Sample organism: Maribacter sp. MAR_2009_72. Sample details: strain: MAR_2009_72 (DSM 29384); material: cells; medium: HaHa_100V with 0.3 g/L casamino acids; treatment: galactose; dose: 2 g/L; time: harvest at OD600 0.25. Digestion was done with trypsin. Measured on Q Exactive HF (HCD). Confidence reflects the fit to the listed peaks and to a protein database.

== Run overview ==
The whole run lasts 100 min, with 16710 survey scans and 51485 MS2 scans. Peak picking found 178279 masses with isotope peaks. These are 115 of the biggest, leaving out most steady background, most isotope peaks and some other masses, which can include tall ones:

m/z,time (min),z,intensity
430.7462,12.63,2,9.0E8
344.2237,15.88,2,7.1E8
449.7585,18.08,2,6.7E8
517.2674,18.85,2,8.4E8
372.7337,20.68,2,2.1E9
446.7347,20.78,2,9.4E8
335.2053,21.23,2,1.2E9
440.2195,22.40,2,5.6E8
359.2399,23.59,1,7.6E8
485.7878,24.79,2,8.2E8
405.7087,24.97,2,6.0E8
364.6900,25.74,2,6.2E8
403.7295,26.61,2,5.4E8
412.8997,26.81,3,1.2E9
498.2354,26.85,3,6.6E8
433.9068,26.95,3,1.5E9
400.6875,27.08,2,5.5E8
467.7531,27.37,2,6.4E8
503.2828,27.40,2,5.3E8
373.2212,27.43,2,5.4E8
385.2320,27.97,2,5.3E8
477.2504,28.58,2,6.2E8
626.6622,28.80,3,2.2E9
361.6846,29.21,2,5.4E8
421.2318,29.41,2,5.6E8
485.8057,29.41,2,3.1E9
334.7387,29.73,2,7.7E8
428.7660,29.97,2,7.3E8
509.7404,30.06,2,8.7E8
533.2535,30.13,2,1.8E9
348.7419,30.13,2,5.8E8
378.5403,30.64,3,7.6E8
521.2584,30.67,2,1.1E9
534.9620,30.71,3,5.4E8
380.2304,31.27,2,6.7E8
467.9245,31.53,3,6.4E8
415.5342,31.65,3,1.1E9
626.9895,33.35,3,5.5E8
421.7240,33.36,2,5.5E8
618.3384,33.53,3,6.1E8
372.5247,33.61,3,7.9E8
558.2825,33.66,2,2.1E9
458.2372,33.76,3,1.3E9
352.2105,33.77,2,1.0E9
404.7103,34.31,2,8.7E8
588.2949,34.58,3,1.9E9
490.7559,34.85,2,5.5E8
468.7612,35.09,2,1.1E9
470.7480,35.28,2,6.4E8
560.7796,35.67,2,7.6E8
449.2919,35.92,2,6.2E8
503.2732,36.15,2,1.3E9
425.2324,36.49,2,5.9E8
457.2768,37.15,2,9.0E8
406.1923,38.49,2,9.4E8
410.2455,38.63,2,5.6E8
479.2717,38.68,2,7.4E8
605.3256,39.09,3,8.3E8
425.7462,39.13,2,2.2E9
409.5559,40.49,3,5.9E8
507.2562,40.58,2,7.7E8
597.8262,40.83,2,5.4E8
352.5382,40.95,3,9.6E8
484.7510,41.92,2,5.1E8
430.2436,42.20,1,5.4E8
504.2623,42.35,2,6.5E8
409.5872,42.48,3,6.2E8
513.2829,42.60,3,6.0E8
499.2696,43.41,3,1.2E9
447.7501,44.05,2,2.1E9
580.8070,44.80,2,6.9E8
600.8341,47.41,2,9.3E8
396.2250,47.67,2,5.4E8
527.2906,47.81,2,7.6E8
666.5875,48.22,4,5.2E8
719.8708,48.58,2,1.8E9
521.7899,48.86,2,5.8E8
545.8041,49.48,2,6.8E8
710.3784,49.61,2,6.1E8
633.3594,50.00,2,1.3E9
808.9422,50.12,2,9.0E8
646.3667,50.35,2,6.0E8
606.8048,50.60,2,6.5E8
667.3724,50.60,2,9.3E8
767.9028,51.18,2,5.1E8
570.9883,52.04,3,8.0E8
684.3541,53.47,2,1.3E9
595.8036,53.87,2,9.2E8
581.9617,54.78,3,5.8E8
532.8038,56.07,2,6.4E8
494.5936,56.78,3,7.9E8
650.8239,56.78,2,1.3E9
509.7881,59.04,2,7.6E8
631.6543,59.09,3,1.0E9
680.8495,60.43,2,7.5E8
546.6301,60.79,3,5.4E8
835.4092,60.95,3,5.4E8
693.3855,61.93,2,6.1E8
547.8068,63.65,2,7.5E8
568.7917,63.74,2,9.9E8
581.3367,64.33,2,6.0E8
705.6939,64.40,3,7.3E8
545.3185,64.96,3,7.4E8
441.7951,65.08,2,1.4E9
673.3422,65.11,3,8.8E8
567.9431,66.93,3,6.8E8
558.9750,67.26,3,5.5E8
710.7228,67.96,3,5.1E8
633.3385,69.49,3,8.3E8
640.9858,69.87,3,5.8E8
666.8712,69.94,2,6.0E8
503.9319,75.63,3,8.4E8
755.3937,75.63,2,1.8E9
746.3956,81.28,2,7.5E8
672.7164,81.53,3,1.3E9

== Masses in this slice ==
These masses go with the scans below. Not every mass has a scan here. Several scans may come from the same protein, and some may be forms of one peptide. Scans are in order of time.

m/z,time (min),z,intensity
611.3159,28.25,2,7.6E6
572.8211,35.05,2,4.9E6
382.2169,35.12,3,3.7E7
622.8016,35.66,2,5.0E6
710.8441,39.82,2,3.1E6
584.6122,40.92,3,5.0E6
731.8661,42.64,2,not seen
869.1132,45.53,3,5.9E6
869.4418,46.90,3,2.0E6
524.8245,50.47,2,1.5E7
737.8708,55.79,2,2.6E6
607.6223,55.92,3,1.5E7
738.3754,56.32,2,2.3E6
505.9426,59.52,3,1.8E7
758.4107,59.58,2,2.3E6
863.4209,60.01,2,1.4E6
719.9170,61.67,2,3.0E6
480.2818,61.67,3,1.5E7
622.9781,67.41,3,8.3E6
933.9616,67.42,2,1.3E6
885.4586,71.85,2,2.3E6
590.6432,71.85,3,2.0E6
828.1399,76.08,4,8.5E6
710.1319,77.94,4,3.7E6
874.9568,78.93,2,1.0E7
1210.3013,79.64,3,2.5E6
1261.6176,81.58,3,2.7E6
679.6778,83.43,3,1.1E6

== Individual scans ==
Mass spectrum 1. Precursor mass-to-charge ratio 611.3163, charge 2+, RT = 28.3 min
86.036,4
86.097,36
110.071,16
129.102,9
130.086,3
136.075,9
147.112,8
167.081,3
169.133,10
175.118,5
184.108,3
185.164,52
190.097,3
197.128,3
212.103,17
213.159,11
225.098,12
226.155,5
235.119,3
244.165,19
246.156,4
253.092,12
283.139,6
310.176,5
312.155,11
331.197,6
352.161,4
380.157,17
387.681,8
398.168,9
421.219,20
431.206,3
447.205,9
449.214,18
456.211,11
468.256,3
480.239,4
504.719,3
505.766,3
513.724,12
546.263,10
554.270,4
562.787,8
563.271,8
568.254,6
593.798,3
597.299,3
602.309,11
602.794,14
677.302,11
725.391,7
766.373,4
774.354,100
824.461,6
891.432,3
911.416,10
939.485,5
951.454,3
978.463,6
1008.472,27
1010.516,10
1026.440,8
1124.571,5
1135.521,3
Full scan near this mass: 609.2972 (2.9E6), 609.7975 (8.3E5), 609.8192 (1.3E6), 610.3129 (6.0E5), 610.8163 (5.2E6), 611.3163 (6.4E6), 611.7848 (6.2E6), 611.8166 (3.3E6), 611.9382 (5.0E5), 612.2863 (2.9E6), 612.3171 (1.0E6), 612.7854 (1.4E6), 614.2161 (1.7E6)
Interpretation: PNADVKEHSPK
Match confidence: near certain, 99%
Peak assignments: y2 = 244.17, b4-H2O = 380.16, b2 = 212.10, imm(H) = 110.07, parent-H2O²⁺ = 602.31, y9 = 1010.52, y1-H2O = 129.10, b4 = 398.17, y10²⁺ = 562.79, y1 = 147.11, y6 = 725.39, y3 = 331.20, b3 = 283.14, b9 = 978.46, y7 = 824.46, y2-H2O = 226.16, y8 = 939.49, y10 = 1124.57, y10-NH3²⁺ = 554.27, y4 = 468.26, a2 = 184.11, y1-NH3 = 130.09, y5 = 597.30, b8 = 891.43, y9²⁺ = 505.77

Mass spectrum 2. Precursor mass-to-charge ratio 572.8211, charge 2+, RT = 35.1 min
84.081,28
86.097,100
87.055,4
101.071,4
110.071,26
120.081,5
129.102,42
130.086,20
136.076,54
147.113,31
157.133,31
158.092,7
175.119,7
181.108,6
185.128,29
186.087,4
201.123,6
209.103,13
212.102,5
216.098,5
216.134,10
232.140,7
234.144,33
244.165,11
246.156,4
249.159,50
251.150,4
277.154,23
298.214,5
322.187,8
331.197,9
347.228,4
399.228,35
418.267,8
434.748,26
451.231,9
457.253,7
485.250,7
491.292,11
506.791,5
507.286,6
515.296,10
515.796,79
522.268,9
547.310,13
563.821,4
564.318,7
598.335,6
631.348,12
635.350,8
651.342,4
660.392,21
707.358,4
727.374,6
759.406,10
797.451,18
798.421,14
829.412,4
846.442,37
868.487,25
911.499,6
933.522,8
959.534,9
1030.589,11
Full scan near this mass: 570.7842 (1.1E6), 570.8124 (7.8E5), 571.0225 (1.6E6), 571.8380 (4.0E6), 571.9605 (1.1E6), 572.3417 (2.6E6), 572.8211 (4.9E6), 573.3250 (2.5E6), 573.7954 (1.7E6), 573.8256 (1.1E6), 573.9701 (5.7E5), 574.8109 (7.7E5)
Interpretation: YLAHIEALSK
Match confidence: near certain, 99%
Peak assignments: imm(L/I) = 86.10, imm(Y) = 136.08, a2 = 249.16, y1-H2O = 129.10, y7²⁺ = 399.23, y2 = 234.14, internal LA-CO = 157.13, y1 = 147.11, internal LA = 185.13, imm(K-NH3) = 84.08, y8²⁺ = 434.75, imm(H) = 110.07, y8 = 868.49, b2 = 277.15, y6 = 660.39, y1-NH3 = 130.09, y7 = 797.45, b7 = 798.42, y5 = 547.31, internal AH = 209.10, y9²⁺ = 491.29, y2-H2O = 216.13, internal AHIE = 451.23, y4 = 418.27, y6-NH3²⁺ = 322.19, a4 = 457.25, b4 = 485.25, b5 = 598.34, b8 = 911.50, internal AH-CO = 181.11, internal LS = 201.12, b6 = 727.37, internal HI = 251.15, parent-H2O²⁺ = 563.82, y3 = 347.23

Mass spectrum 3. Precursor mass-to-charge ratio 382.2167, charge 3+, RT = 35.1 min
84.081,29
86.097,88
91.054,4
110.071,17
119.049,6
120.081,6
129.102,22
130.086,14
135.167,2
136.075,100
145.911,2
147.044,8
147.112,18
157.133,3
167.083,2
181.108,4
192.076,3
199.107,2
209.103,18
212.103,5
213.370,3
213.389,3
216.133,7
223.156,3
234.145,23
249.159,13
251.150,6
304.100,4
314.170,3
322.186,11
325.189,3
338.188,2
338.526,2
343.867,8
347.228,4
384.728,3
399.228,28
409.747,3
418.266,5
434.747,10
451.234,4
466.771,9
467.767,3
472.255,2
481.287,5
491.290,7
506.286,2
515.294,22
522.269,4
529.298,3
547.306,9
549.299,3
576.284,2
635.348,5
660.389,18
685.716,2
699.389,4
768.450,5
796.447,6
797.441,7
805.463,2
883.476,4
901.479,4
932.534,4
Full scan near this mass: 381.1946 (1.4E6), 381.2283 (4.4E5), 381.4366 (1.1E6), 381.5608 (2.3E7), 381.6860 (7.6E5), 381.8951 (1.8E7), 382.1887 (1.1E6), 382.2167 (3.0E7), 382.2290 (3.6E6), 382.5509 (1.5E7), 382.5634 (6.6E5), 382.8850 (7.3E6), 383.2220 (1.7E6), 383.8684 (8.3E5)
Same neutral mass as scan 2, at another charge and at about the same time. Recurring here: that scan's y3, y4, y5, y6, y7, y7²⁺, y8²⁺ and y9²⁺.
Interpretation: YLAHIEALSK
Match confidence: near certain, 99%
Peak assignments: imm(Y) = 136.08, imm(L/I) = 86.10, imm(K-NH3) = 84.08, y7²⁺ = 399.23, y2 = 234.15, y1-H2O = 129.10, y6 = 660.39, y1 = 147.11, internal AH = 209.10, imm(H) = 110.07, y1-NH3 = 130.09, a2 = 249.16, y6-NH3²⁺ = 322.19, y8²⁺ = 434.75, y5 = 547.31, y7 = 797.44, y2-H2O = 216.13, y9²⁺ = 491.29, internal HI = 251.15, y4 = 418.27, y3 = 347.23, internal AH-CO = 181.11, internal IEA = 314.17, internal HI-CO = 223.16, y5-H2O = 529.30

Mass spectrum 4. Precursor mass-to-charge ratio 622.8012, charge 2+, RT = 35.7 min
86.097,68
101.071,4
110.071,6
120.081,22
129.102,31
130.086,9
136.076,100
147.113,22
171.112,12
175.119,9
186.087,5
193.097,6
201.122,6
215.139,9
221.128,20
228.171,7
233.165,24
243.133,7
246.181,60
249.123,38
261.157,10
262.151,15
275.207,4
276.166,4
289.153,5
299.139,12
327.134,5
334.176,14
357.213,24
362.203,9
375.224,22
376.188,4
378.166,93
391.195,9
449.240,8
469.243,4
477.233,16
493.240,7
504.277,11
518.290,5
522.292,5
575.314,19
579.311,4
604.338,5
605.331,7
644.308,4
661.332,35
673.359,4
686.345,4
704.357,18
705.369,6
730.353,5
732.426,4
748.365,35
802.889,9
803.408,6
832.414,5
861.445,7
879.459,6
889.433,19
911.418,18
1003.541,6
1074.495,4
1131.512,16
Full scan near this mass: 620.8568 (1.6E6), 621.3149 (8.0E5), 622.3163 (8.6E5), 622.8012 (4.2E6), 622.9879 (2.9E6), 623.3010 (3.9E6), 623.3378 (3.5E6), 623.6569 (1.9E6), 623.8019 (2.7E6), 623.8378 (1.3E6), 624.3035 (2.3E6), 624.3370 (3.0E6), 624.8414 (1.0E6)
Interpretation: IGYYSPAMTNK
Match confidence: near certain, 99%
Peak assignments: imm(Y) = 136.08, imm(L/I) = 86.10, y6 = 661.33, y7 = 748.37, y1-H2O = 129.10, y1 = 147.11, y10 = 1131.51, b3 = 334.18, b2 = 171.11, y2 = 261.16, y3 = 362.20, y1-NH3 = 130.09, y4 = 493.24, y7-H2O = 730.35, y6-NH3 = 644.31, y9 = 1074.50
Likely co-fragmented peptide: KALGYATSSVGQEALESR [z=3] - y1 = 175.12, y2 = 262.15, y3 = 391.20, y4 = 504.28, y5 = 575.31, y6 = 704.36, y7 = 832.41, b9 = 879.46, y8 = 889.43

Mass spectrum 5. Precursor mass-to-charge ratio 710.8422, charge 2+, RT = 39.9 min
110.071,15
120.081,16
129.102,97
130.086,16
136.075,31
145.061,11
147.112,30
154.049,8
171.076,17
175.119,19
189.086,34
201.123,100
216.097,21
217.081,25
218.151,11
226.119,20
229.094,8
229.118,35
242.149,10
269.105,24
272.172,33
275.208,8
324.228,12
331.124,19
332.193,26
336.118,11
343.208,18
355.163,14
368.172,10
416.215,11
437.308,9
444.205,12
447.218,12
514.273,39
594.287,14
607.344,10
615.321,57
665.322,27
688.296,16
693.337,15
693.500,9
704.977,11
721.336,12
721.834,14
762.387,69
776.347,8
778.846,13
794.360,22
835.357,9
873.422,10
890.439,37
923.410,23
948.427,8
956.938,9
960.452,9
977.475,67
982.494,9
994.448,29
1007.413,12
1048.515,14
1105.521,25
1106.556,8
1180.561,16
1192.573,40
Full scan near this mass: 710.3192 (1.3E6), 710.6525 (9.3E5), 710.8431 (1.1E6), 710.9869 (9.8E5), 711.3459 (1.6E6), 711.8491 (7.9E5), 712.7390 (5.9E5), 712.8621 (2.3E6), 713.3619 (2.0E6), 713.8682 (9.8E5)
Interpretation: DISGASQFTGNAPR
Match confidence: near certain, 99%
Peak assignments: a2 = 201.12, y7 = 762.39, y9 = 977.48, y6 = 615.32, y12 = 1192.57, y5 = 514.27, y8 = 890.44, b2 = 229.12, y2 = 272.17, y11 = 1105.52, internal SQ = 216.10, y1 = 175.12, y3 = 343.21, imm(F) = 120.08, b4-H2O = 355.16, y10 = 1048.52, b5 = 444.21, internal SG = 145.06, a5 = 416.22, y8-NH3 = 873.42, y9-NH3 = 960.45

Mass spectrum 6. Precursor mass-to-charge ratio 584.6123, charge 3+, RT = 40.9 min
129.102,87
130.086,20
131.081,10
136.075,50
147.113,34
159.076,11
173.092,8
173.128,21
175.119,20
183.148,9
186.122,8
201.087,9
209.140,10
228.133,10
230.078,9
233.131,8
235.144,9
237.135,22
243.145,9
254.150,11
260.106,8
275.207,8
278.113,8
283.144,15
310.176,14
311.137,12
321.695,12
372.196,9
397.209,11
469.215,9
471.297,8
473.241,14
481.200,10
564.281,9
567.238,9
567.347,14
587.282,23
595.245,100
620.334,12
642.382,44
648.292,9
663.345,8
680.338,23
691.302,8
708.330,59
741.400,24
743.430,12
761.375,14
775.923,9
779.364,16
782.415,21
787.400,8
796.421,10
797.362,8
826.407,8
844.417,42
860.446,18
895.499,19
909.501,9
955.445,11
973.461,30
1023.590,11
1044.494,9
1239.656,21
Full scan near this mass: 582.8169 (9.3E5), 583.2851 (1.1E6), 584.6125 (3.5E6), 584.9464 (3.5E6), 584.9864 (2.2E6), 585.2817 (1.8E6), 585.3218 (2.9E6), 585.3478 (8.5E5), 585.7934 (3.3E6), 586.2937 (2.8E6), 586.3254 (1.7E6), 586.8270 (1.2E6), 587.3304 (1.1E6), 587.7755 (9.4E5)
Interpretation: HVEDNLAEGSINYYK
Match confidence: near certain, 99%
Peak assignments: b5 = 595.25, y1-H2O = 129.10, b6 = 708.33, imm(Y) = 136.08, y7 = 844.42, y1 = 147.11, y8 = 973.46, y4 = 587.28, a6 = 680.34, b2 = 237.14, y1-NH3 = 130.09, b7 = 779.36, y2 = 310.18, y3 = 473.24, y8-H2O = 955.45, b4 = 481.20, a2 = 209.14, internal NL = 228.13, internal AE = 201.09, internal DN = 230.08, y9 = 1044.49, y6 = 787.40, b6-NH3 = 691.30, internal AE-CO = 173.09, y7-H2O = 826.41, internal NY = 278.11

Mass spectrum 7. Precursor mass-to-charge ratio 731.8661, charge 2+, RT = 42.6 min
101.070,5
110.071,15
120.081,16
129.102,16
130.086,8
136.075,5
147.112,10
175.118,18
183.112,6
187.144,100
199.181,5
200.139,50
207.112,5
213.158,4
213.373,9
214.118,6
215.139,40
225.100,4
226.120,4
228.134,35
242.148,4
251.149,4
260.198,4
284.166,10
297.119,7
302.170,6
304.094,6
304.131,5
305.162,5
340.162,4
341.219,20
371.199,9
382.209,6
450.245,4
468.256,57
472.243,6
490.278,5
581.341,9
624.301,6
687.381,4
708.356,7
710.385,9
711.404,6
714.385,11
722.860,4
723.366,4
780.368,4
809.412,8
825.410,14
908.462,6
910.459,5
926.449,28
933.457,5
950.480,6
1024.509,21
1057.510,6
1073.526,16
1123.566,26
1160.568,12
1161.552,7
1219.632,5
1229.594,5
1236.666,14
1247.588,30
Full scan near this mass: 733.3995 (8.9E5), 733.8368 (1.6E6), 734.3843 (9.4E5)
Interpretation: TLSSFTDELPSHK isolated at M+1
Match confidence: near certain, 99%
Peak assignments: a2 = 187.14, y4 = 468.26, b2 = 215.14, y11 = 1247.59, y8 = 926.45, y1-H2O = 129.10, y9 = 1073.53, imm(F) = 120.08, imm(H) = 110.07, y7 = 825.41, y10 = 1160.57, y1 = 147.11, y2 = 284.17, y5 = 581.34, y3 = 371.20, y6 = 710.39, y1-NH3 = 130.09, y11²⁺ = 624.30, y8-H2O = 908.46, b3 = 302.17, y11-H2O = 1229.59, y4-H2O = 450.25, parent-NH3²⁺ isotope = 723.37, internal SH = 225.10, parent-NH3²⁺ = 722.86

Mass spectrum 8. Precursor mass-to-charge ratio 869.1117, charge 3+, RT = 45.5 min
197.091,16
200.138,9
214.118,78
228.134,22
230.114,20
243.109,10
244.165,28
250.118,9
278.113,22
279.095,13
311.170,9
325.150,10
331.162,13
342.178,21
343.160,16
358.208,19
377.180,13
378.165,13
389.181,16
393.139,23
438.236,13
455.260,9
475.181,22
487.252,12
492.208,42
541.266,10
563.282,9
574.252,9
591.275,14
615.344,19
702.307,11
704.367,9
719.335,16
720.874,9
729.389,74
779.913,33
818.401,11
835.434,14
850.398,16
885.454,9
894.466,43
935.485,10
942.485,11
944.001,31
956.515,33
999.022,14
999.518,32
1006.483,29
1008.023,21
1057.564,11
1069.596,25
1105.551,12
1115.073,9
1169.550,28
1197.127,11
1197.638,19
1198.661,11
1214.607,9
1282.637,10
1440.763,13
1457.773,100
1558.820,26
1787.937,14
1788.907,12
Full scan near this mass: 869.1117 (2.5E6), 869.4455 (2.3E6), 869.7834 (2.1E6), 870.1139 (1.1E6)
Interpretation: VNYDVQVTQTPYQINNIKENPK
Match confidence: near certain, 99%
Peak assignments: y12 = 1457.77, b2 = 214.12, y12²⁺ = 729.39, y15²⁺ = 894.47, b4 = 492.21, y8 = 956.52, y13²⁺ = 779.91, y17-NH3²⁺ = 999.52, y16²⁺ = 944.00, y2 = 244.17, y13 = 1558.82, y9 = 1069.60, internal NYD = 393.14, internal VQ = 228.13, b4-NH3 = 475.18, internal NY = 278.11, y17²⁺ = 1008.02, internal INN = 342.18, internal TQ = 230.11, y3 = 358.21, y5 = 615.34, internal DVQ = 343.16, internal PYQ = 389.18, b6 = 719.34, b2-NH3 = 197.09, b5 = 591.28, y14-NH3²⁺ = 835.43, y17-H2O²⁺ = 999.02, y15 = 1787.94, internal TQT = 331.16, b3 = 377.18, internal YDV = 378.17, internal YD = 279.10, y4 = 487.25, b6-NH3 = 702.31, b7 = 818.40, y18²⁺ = 1057.56, y16-NH3²⁺ = 935.49, internal INNI = 455.26, b5-NH3 = 574.25, y12-NH3²⁺ = 720.87, y15-H2O²⁺ = 885.45, y19²⁺ = 1115.07, internal NY-CO = 250.12, a5 = 563.28, internal VQ-CO = 200.14

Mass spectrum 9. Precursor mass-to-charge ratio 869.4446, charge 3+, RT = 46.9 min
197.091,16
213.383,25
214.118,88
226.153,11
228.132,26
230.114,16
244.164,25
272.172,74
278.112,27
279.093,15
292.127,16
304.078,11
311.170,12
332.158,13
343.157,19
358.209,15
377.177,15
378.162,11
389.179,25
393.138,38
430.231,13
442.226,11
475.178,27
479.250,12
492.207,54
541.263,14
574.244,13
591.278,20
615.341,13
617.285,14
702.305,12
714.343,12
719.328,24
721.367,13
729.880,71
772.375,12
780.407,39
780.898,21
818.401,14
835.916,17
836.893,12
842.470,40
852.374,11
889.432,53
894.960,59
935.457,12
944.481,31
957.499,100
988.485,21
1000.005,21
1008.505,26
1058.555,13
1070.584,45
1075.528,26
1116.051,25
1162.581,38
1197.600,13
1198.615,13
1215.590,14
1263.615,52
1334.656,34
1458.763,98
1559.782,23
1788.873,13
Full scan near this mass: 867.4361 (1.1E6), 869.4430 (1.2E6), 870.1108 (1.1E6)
Against scan 8, the neutral mass is about 1.00 Da heavier. Shared peaks include that scan's b3, b4, b5, b6, b7, y2, y3 and y5. Shifted by that mass, divided by the ion's charge: scan 8's y8 to 957.50, y9 to 1070.58, y12 to 1458.76, y12²⁺ to 729.88, y13²⁺ to 780.41.
Interpretation: VNYDVQVTQTPYQIN(deam)NIKENPK
Match confidence: near certain, 98%
Peak assignments: y8 = 957.50, y12 = 1458.76, b2 = 214.12, y12²⁺ = 729.88, y15²⁺ = 894.96, b4 = 492.21, y9 = 1070.58, y7 = 842.47, y13²⁺ = 780.41, internal NYD = 393.14, y16²⁺ = 944.48, internal NY = 278.11, b4-NH3 = 475.18, y17²⁺ = 1008.51, internal VQ = 228.13, b19-H2O²⁺ = 1116.05, y2 = 244.16, internal PYQ = 389.18, b6 = 719.33, y13 = 1559.78, y17-NH3²⁺ = 1000.01, b5 = 591.28, internal DVQ = 343.16, y14-NH3²⁺ = 835.92, internal YQ = 292.13, b2-NH3 = 197.09, internal TQ = 230.11, b3 = 377.18, y3 = 358.21, b7 = 818.40, y12-NH3²⁺ = 721.37, b5-NH3 = 574.24, y5 = 615.34, internal VTQT = 430.23, b6-NH3 = 702.31, y8²⁺ = 479.25, y2-H2O = 226.15, internal YDV = 378.16, internal DVQV = 442.23

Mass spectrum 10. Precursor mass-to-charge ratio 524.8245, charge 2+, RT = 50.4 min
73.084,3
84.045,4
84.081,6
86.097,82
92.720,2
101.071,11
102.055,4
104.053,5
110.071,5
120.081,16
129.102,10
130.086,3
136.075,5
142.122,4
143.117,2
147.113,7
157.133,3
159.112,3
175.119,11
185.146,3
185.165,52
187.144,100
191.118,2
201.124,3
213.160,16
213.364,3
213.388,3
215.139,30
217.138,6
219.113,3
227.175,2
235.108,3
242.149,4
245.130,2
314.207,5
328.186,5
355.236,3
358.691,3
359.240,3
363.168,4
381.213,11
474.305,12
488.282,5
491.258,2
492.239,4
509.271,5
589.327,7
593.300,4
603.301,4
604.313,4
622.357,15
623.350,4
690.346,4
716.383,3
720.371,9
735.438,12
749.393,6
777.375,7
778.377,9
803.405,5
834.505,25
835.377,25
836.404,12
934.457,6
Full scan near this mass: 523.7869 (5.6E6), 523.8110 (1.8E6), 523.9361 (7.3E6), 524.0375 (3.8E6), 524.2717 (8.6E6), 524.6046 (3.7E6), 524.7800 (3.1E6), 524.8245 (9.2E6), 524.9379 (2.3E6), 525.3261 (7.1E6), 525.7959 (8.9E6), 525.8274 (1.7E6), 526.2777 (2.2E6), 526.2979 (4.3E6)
Interpretation: TIVLLQYAK
Match confidence: near certain, 99%
Peak assignments: a2 = 187.14, imm(L/I) = 86.10, internal IV-CO = 185.17, b2 = 215.14, y7 = 834.51, internal IV = 213.16, y5 = 622.36, y6 = 735.44, y8²⁺ = 474.31, imm(Q) = 101.07, y3 = 381.21, y1-H2O = 129.10, y1 = 147.11, imm(K-NH3) = 84.08, imm(Y) = 136.08, b3 = 314.21, y4 = 509.27, internal LQ = 242.15, internal QYA = 363.17, imm(Q-NH3) = 84.05, internal LLQ = 355.24, internal YA = 235.11, y1-NH3 = 130.09, y2-NH3 = 201.12, internal LL = 227.18, y4-H2O = 491.26

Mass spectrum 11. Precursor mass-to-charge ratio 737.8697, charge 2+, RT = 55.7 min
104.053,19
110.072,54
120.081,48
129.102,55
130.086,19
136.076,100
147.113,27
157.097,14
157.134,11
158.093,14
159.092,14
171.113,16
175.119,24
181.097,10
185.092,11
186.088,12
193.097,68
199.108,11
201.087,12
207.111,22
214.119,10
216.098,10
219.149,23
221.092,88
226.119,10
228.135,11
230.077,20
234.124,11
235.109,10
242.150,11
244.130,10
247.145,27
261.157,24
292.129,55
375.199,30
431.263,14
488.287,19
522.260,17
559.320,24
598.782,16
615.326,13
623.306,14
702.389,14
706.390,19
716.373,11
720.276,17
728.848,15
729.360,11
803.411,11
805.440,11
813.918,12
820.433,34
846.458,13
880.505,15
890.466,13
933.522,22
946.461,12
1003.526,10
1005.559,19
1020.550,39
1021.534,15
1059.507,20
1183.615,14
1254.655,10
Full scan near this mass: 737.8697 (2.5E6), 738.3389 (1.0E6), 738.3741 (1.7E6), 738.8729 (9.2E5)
Interpretation: GYAYSINFALNNK
Match confidence: near certain, 99%
Peak assignments: imm(Y) = 136.08, b2 = 221.09, a2 = 193.10, y1-H2O = 129.10, b3 = 292.13, imm(F) = 120.08, y9 = 1020.55, y7 = 820.43, y3 = 375.20, y1 = 147.11, y2 = 261.16, y5 = 559.32, y8 = 933.52, internal YA-CO = 207.11, y6 = 706.39, y1-NH3 = 130.09, y4 = 488.29, y10 = 1183.62, parent-NH3²⁺ = 729.36, y7-NH3 = 803.41, internal IN = 228.14, internal YA = 235.11, y9-NH3 = 1003.53, y2-NH3 = 244.13, y11 = 1254.66

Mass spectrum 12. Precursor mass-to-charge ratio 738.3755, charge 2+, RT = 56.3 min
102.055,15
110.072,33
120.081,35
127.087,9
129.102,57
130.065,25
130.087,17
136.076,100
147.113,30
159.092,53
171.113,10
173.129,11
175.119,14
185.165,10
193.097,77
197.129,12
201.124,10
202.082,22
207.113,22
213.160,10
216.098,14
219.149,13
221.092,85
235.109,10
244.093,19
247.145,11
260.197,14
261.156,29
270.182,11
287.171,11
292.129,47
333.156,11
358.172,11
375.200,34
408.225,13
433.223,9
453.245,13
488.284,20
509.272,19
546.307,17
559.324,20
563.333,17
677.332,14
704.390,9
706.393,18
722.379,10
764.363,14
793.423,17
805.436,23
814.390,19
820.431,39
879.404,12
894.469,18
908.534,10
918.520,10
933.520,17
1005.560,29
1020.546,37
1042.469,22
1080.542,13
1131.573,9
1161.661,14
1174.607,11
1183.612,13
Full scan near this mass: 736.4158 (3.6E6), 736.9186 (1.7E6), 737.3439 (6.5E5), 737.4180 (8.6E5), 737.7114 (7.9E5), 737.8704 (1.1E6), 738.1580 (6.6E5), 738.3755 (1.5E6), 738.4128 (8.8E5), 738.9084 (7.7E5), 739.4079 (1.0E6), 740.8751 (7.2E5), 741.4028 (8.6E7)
Interpretation: GYAYSINFALNNK isolated at M+1
Match confidence: near certain, 99%
Peak assignments: imm(Y) = 136.08, b2 = 221.09, a2 = 193.10, y1-H2O = 129.10, b3 = 292.13, y7 = 820.43, y9 = 1020.55, imm(F) = 120.08, y3 = 375.20, y1 = 147.11, y2 = 261.16, internal YA-CO = 207.11, y5 = 559.32, y4 = 488.28, y6 = 706.39, y8 = 933.52, y1-NH3 = 130.09, y10 = 1183.61, y3-NH3 = 358.17, internal NFA = 333.16, internal SI-CO = 173.13, internal YA = 235.11, internal SI = 201.12

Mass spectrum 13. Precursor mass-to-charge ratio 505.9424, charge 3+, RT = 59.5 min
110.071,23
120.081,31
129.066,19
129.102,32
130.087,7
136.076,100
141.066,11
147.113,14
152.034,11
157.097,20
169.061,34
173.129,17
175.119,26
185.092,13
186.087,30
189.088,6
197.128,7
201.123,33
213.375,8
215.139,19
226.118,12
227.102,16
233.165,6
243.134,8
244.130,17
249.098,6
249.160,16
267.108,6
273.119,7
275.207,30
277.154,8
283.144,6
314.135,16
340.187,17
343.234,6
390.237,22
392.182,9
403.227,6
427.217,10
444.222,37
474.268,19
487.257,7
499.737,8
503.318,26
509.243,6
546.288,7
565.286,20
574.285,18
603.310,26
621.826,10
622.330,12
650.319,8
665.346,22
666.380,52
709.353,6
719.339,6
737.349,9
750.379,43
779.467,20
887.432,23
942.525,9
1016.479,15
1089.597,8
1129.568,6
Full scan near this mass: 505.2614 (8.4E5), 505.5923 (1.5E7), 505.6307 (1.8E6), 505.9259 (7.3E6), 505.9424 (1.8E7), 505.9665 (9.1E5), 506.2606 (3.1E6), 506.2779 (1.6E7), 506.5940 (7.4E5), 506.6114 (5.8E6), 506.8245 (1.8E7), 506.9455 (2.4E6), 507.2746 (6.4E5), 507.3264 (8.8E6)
Interpretation: SPEIFYLYLDKK
Match confidence: near certain, 99%
Peak assignments: imm(Y) = 136.08, y5 = 666.38, y1-H2O = 129.10, imm(F) = 120.08, y2 = 275.21, y4 = 503.32, y3 = 390.24, y6 = 779.47, a2 = 157.10, b5 = 574.29, internal PEI = 340.19, b3 = 314.14, y1 = 147.11, b2 = 185.09, b4 = 427.22, y7 = 942.53, b6 = 737.35, internal YLD = 392.18, internal PEIFY = 650.32, y8 = 1089.60, y1-NH3 = 130.09, internal PEIF = 487.26, a5 = 546.29, a6 = 709.35, b6-H2O = 719.34

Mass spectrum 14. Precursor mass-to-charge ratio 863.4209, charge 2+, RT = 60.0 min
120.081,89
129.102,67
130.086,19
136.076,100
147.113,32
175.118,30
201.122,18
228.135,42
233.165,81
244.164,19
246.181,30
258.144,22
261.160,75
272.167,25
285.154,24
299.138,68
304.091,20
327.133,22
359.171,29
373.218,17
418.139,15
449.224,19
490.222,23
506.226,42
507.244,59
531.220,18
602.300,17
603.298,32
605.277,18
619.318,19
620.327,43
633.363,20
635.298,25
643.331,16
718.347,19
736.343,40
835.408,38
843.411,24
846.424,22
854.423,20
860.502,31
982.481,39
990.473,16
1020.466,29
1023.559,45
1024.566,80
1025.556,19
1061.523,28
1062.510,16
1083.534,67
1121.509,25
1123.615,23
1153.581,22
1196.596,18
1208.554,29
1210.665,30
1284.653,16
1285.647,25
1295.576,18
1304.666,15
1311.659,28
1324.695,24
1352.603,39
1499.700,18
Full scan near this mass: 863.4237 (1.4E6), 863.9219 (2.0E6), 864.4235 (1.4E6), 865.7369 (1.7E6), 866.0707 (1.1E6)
Interpretation: LFLGSSTGNMLVDDEK
Match confidence: near certain, 99%
Peak assignments: imm(F) = 120.08, a2 = 233.17, b2 = 261.16, y1-H2O = 129.10, y13 = 1352.60, y1 = 147.11, y9 = 1020.47, y11 = 1208.55, y10 = 1121.51, y2-H2O = 258.14, parent-H2O²⁺ = 854.42, y1-NH3 = 130.09, y12 = 1295.58, y5 = 605.28, b10-H2O = 990.47

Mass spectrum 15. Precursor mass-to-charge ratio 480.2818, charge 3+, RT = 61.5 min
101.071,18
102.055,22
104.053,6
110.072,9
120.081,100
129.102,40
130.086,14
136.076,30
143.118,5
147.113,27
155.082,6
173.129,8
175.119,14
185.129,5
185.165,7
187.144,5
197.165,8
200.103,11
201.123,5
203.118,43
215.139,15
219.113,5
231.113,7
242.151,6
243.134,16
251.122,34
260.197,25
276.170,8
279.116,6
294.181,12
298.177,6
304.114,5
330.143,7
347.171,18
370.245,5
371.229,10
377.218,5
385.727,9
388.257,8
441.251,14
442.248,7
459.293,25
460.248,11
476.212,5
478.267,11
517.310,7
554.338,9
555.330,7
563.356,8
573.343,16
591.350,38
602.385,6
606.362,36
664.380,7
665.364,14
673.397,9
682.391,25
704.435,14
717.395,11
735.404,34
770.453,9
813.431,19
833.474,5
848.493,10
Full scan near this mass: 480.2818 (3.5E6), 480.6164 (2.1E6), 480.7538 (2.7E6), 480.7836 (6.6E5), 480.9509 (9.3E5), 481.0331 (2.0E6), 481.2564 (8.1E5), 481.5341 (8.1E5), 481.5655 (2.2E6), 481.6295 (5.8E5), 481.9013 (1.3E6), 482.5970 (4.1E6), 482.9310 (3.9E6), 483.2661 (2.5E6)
Interpretation: KFTTLLEFAQLK
Match confidence: near certain, 99%
Peak assignments: imm(F) = 120.08, y1-H2O = 129.10, b5 = 591.35, y5 = 606.36, y6 = 735.40, y1 = 147.11, y4 = 459.29, y2 = 260.20, imm(E) = 102.06, internal FAQ = 347.17, imm(Q) = 101.07, b5-H2O = 573.34, internal LE = 243.13, internal TL = 215.14, y1-NH3 = 130.09, b6 = 704.44, b4 = 478.27, internal AQ = 200.10, y6-H2O = 717.40, y7 = 848.49, y3-NH3 = 371.23, a5 = 563.36, y3 = 388.26, b2 = 276.17, internal QL = 242.15, y3-H2O = 370.25, internal FA = 219.11, internal TL-CO = 187.14, b7 = 833.47, internal EFAQ = 476.21, b3 = 377.22

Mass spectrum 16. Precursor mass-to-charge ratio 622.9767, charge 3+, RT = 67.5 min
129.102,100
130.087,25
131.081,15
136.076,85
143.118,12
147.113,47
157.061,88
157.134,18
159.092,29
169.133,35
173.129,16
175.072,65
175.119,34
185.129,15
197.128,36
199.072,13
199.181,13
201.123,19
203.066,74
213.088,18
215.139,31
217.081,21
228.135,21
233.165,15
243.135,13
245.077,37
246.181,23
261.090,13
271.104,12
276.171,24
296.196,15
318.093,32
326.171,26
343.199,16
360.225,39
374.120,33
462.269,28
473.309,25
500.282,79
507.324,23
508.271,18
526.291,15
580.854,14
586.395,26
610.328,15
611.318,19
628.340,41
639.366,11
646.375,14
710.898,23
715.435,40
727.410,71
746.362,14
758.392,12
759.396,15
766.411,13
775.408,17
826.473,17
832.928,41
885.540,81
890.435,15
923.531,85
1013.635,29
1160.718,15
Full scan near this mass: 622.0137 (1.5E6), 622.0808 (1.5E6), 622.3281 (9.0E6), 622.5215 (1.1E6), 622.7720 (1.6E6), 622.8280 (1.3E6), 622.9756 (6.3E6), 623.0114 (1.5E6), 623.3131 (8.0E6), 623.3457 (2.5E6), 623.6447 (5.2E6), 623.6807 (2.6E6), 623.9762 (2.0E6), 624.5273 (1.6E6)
Interpretation: SDDEEMFKGIELINVK
Match confidence: near certain, 99%
Peak assignments: y1-H2O = 129.10, y8 = 885.54, b2 = 203.07, a2 = 175.07, y1 = 147.11, y14²⁺ = 832.93, y6 = 715.44, y3 = 360.23, internal DEE = 374.12, b3 = 318.09, y9 = 1013.64, y5 = 586.40, y4 = 473.31, y1-NH3 = 130.09, y12²⁺ = 710.90, y2 = 246.18, y9²⁺ = 507.32, y3-NH3 = 343.20, y10²⁺ = 580.85, y11²⁺ = 646.38, y13-H2O²⁺ = 766.41

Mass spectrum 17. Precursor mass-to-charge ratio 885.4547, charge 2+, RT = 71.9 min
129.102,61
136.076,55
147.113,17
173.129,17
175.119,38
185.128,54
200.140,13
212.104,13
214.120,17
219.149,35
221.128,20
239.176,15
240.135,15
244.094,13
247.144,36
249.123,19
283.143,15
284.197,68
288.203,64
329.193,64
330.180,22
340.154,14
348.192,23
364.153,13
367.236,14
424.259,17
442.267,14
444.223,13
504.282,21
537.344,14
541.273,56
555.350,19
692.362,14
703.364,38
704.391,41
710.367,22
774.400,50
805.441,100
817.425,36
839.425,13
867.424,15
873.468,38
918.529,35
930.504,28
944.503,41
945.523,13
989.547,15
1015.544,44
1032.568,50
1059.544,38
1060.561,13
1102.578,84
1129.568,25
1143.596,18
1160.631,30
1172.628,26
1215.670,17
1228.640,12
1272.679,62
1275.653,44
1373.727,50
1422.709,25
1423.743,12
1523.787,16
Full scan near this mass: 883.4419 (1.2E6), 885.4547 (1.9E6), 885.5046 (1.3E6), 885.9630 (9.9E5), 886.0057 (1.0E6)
Interpretation: VFTFDQNITSITDLR
Match confidence: near certain, 99%
Peak assignments: y7 = 805.44, y2 = 288.20, y9 = 1032.57, y9-NH3 = 1015.54, y11 = 1275.65, y6 = 704.39, y1 = 175.12, b2 = 247.14, a2 = 219.15, y8 = 918.53, y10 = 1160.63, b3 = 348.19, b3-H2O = 330.18, y4 = 504.28, y10-NH3 = 1143.60, internal TFD = 364.15

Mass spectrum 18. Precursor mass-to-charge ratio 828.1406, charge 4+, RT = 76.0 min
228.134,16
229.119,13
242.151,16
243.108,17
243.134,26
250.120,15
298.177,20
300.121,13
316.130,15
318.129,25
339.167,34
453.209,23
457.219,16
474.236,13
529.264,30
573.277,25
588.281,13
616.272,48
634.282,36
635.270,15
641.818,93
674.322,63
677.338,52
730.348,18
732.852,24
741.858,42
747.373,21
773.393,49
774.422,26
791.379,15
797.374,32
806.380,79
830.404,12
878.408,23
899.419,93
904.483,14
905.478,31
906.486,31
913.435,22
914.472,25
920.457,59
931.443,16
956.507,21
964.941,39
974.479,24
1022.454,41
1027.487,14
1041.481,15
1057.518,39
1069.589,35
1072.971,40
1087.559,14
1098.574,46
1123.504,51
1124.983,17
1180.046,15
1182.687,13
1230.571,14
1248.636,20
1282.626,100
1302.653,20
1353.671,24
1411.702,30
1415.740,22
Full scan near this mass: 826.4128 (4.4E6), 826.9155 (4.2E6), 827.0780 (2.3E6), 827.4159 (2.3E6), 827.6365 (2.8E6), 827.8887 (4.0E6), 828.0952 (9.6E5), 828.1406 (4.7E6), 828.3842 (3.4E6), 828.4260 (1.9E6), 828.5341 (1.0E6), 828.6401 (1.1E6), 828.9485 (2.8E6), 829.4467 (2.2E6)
Interpretation: EVQNYLTTLTTDMWEEAPQHFVTSSSHR isolated at M+2
Match confidence: near certain, 99%
Peak assignments: y11 = 1282.63, y11²⁺ = 641.82, y15²⁺ = 899.42, y14²⁺ = 806.38, y6 = 674.32, y8 = 920.46, y12²⁺ = 677.34, y19²⁺ = 1123.50, y7 = 773.39, b5-H2O = 616.27, y13²⁺ = 741.86, y17²⁺ = 1022.45, y18²⁺ = 1072.97, y9 = 1057.52, y16²⁺ = 964.94, b5 = 634.28, b3-H2O = 339.17, y14-H2O²⁺ = 797.37, y9²⁺ = 529.26, internal MW = 318.13, y5 = 573.28, y13-H2O²⁺ = 732.85, y12 = 1353.67, b4-H2O = 453.21, b6 = 747.37, b6-NH3 = 730.35, internal QN = 243.11, b8-H2O = 931.44, internal VQ = 228.13, y20²⁺ = 1180.05, internal WE = 316.13, y21²⁺ = 1230.57, b2 = 229.12, b7-H2O = 830.40

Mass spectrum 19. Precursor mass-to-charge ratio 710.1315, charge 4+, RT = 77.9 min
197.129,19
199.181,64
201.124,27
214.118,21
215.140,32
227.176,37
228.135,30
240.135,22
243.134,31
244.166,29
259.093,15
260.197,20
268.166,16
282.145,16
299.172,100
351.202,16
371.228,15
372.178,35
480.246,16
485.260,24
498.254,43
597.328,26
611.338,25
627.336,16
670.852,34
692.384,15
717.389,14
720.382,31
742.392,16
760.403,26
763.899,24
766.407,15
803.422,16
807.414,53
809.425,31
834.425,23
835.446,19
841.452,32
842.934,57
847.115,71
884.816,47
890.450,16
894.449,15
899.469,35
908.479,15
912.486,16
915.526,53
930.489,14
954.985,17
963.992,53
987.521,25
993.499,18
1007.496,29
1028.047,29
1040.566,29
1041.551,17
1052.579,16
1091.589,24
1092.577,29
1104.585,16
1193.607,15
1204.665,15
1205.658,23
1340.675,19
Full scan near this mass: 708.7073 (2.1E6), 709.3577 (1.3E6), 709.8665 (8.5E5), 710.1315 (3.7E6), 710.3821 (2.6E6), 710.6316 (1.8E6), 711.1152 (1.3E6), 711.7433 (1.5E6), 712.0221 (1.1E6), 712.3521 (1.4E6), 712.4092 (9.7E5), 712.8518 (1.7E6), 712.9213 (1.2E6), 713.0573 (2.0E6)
Interpretation: NAIIEEIKEIASSVSSNHGTLQQQIK
Match confidence: near certain, 99%
Peak assignments: b3 = 299.17, y23³⁺ = 847.12, internal II-CO = 199.18, y16²⁺ = 842.93, y18²⁺ = 963.99, y15²⁺ = 807.41, y8 = 915.53, y24³⁺ = 884.82, internal II = 227.18, y17²⁺ = 899.47, internal IEE = 372.18, y12²⁺ = 670.85, internal TL = 215.14, y13²⁺ = 720.38, internal IE = 243.13, y22³⁺ = 809.43, y19²⁺ = 1028.05, b9 = 1040.57, internal IIEE = 485.26, y14²⁺ = 763.90, y16-NH3²⁺ = 834.43, y2 = 260.20, internal TL-H2O = 197.13, y12 = 1340.68, y18-H2O²⁺ = 954.99, y11²⁺ = 627.34, y9 = 1052.58, b3-NH3 = 282.15, y25³⁺ = 908.48, y3-NH3 = 371.23, y21³⁺ = 766.41, internal EE = 259.09

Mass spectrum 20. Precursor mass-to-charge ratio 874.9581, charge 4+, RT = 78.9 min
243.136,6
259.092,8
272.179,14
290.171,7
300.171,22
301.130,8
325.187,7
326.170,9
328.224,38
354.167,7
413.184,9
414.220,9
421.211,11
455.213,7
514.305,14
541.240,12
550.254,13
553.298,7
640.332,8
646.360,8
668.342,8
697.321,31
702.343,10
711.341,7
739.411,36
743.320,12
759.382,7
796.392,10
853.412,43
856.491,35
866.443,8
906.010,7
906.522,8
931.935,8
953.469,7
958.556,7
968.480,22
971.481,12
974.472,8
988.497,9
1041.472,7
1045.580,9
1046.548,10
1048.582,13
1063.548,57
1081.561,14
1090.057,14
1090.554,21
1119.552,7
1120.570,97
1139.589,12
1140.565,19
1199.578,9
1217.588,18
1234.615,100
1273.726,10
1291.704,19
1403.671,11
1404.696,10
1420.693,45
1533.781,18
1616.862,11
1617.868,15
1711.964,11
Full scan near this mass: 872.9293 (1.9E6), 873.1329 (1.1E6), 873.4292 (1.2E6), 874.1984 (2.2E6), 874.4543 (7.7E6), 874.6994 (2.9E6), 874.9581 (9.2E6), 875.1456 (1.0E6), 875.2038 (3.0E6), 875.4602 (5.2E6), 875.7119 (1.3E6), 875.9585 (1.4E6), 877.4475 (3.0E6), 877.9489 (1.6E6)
Interpretation: QLGAFPEVEFVVSTDNLQELIKDNEKQEFK isolated at M+2
Match confidence: toss-up, 55%
Peak assignments: y18²⁺ isotope = 1090.55, y18²⁺ = 1090.06, b9 = 971.48, y19²⁺ = 1139.59, y17²⁺ = 1046.55, b9-H2O = 953.47

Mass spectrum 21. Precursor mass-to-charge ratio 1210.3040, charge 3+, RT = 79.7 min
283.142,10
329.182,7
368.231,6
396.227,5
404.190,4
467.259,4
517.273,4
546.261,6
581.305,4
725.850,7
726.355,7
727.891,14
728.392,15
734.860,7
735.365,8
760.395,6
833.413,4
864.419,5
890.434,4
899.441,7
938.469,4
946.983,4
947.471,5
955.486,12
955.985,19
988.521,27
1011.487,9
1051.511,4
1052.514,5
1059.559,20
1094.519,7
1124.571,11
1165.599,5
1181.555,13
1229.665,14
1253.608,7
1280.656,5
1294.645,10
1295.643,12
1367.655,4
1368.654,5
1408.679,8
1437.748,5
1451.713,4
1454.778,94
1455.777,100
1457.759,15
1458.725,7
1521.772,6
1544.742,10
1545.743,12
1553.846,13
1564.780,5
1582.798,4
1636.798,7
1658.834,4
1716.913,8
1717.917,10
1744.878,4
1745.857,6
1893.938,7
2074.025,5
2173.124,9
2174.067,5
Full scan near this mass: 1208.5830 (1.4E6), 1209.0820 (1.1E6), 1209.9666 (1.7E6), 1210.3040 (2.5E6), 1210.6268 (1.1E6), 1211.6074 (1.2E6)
Interpretation: IQQLHDEFIENTITNLYVPQGIAPNFLINDR isolated at M+3
Match confidence: toss-up, 60%
Other possibilities: IQQLHDEFIENTITN(deam)LYVPQGIAPNFLINDR isolated at M+2, long shot, 20%; IQQLHDEFIEN(deam)TITNLYVPQGIAPNFLINDR isolated at M+2, long shot, 20%
The extra dalton could be deamidation or an isotope peak.
Peak assignments (first sequence): y13 isotope = 1455.78, y13 = 1454.78, y8 = 988.52, y9 = 1059.56, b16²⁺ isotope = 955.99, y13²⁺ isotope = 728.39, y13²⁺ = 727.89, y11 = 1229.67, y14 = 1553.85, b16²⁺ = 955.49, b9 = 1124.57, y15 isotope = 1717.92, internal PQG = 283.14, b8 = 1011.49, b12²⁺ isotope = 735.37, y15 = 1716.91, b12-H2O²⁺ isotope = 726.36, internal NTI = 329.18, b10 = 1253.61, b12²⁺ = 734.86, b12-H2O²⁺ = 725.85, y6-NH3 = 760.40, internal PQGI = 396.23, b7 = 864.42, b13-NH3 = 1564.78, y13-NH3 = 1437.75, b11 isotope = 1368.65, b11 = 1367.66, y3 = 404.19, internal PQGIA = 467.26, b15-NH3²⁺ = 890.43, b14-NH3²⁺ = 833.41, y4 = 517.27, b16-NH3²⁺ = 946.98

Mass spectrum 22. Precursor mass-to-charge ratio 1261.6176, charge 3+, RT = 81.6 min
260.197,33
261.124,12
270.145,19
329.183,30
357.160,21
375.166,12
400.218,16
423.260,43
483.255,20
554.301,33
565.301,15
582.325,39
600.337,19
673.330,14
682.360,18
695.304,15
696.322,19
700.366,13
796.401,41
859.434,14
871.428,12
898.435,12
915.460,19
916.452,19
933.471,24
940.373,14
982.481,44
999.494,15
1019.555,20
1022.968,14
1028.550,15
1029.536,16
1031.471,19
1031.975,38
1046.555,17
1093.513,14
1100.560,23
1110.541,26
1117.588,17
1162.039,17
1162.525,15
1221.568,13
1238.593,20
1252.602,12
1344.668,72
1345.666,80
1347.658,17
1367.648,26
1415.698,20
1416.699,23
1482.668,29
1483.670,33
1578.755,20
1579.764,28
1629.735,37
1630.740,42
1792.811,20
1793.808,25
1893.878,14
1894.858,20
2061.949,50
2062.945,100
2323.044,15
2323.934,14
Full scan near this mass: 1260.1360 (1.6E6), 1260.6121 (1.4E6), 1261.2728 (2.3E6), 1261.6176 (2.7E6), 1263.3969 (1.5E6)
Interpretation: unknown

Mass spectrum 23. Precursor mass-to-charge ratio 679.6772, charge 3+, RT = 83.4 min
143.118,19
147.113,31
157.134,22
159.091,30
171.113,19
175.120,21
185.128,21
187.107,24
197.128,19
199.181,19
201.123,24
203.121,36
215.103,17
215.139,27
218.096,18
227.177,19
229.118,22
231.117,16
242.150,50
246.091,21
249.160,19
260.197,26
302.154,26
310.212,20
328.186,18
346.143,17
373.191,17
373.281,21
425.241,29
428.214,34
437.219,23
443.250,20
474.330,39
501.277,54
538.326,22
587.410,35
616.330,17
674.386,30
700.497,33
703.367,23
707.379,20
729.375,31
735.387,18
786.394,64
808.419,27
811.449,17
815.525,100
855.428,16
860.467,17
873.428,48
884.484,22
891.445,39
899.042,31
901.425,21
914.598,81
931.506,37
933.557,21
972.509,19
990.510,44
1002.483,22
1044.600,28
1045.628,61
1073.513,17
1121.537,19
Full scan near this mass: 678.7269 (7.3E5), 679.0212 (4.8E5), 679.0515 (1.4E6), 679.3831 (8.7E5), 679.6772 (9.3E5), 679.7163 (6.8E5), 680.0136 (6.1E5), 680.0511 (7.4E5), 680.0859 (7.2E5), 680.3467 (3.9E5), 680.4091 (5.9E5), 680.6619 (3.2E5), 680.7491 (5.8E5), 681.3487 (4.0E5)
Interpretation: GMLAIFTYGFQTALDNFK
Match confidence: very likely, 90%
Peak assignments: y17²⁺ = 990.51, y1 = 147.11, y7 = 808.42, b3 = 302.15, y6 = 707.38, b4 = 373.19

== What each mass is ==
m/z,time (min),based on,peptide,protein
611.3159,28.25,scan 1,PNADVKEHSPK,-
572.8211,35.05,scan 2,YLAHIEALSK,-
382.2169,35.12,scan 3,YLAHIEALSK,-
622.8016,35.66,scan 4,IGYYSPAMTNK,-
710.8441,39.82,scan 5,DISGASQFTGNAPR,-
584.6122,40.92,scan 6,HVEDNLAEGSINYYK,-
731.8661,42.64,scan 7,TLSSFTDELPSHK isolated at M+1,-
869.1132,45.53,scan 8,VNYDVQVTQTPYQINNIKENPK,-
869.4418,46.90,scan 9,VNYDVQVTQTPYQIN(deam)NIKENPK,-
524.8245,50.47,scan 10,TIVLLQYAK,-
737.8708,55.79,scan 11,GYAYSINFALNNK,Uncharacterized protein (A0A223V8M5)
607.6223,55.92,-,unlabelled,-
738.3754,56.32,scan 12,GYAYSINFALNNK isolated at M+1,Uncharacterized protein (A0A223V8M5)
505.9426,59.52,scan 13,SPEIFYLYLDKK,Uncharacterized protein (A0A223V8M5)
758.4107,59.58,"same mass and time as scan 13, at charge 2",SPEIFYLYLDKK,Uncharacterized protein (A0A223V8M5)
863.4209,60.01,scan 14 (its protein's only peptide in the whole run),LFLGSSTGNMLVDDEK,Dihydroorotase (A0ABY0UZN6) (rests on one peptide)
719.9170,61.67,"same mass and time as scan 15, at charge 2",KFTTLLEFAQLK,-
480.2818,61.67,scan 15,KFTTLLEFAQLK,-
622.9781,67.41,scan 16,SDDEEMFKGIELINVK,-
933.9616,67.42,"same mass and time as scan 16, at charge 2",SDDEEMFKGIELINVK,-
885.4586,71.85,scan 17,VFTFDQNITSITDLR,-
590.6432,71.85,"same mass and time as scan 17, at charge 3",VFTFDQNITSITDLR,-
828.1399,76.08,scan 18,EVQNYLTTLTTDMWEEAPQHFVTSSSHR isolated at M+2,-
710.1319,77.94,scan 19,NAIIEEIKEIASSVSSNHGTLQQQIK,-
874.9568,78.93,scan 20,QLGAFPEVEFVVSTDNLQELIKDNEKQEFK isolated at M+2 (uncertain),-
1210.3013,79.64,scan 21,IQQLHDEFIENTITNLYVPQGIAPNFLINDR isolated at M+3 (uncertain),-
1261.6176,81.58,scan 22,unlabelled,-
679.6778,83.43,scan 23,GMLAIFTYGFQTALDNFK,-

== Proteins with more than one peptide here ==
- Scans 11, 12 and 13: 2 peptides of Uncharacterized protein (CJ263_14460, A0A223V8M5, Maribacter cobaltidurans). These scans cover residues 71-82 and 171-183 of its 232 residues.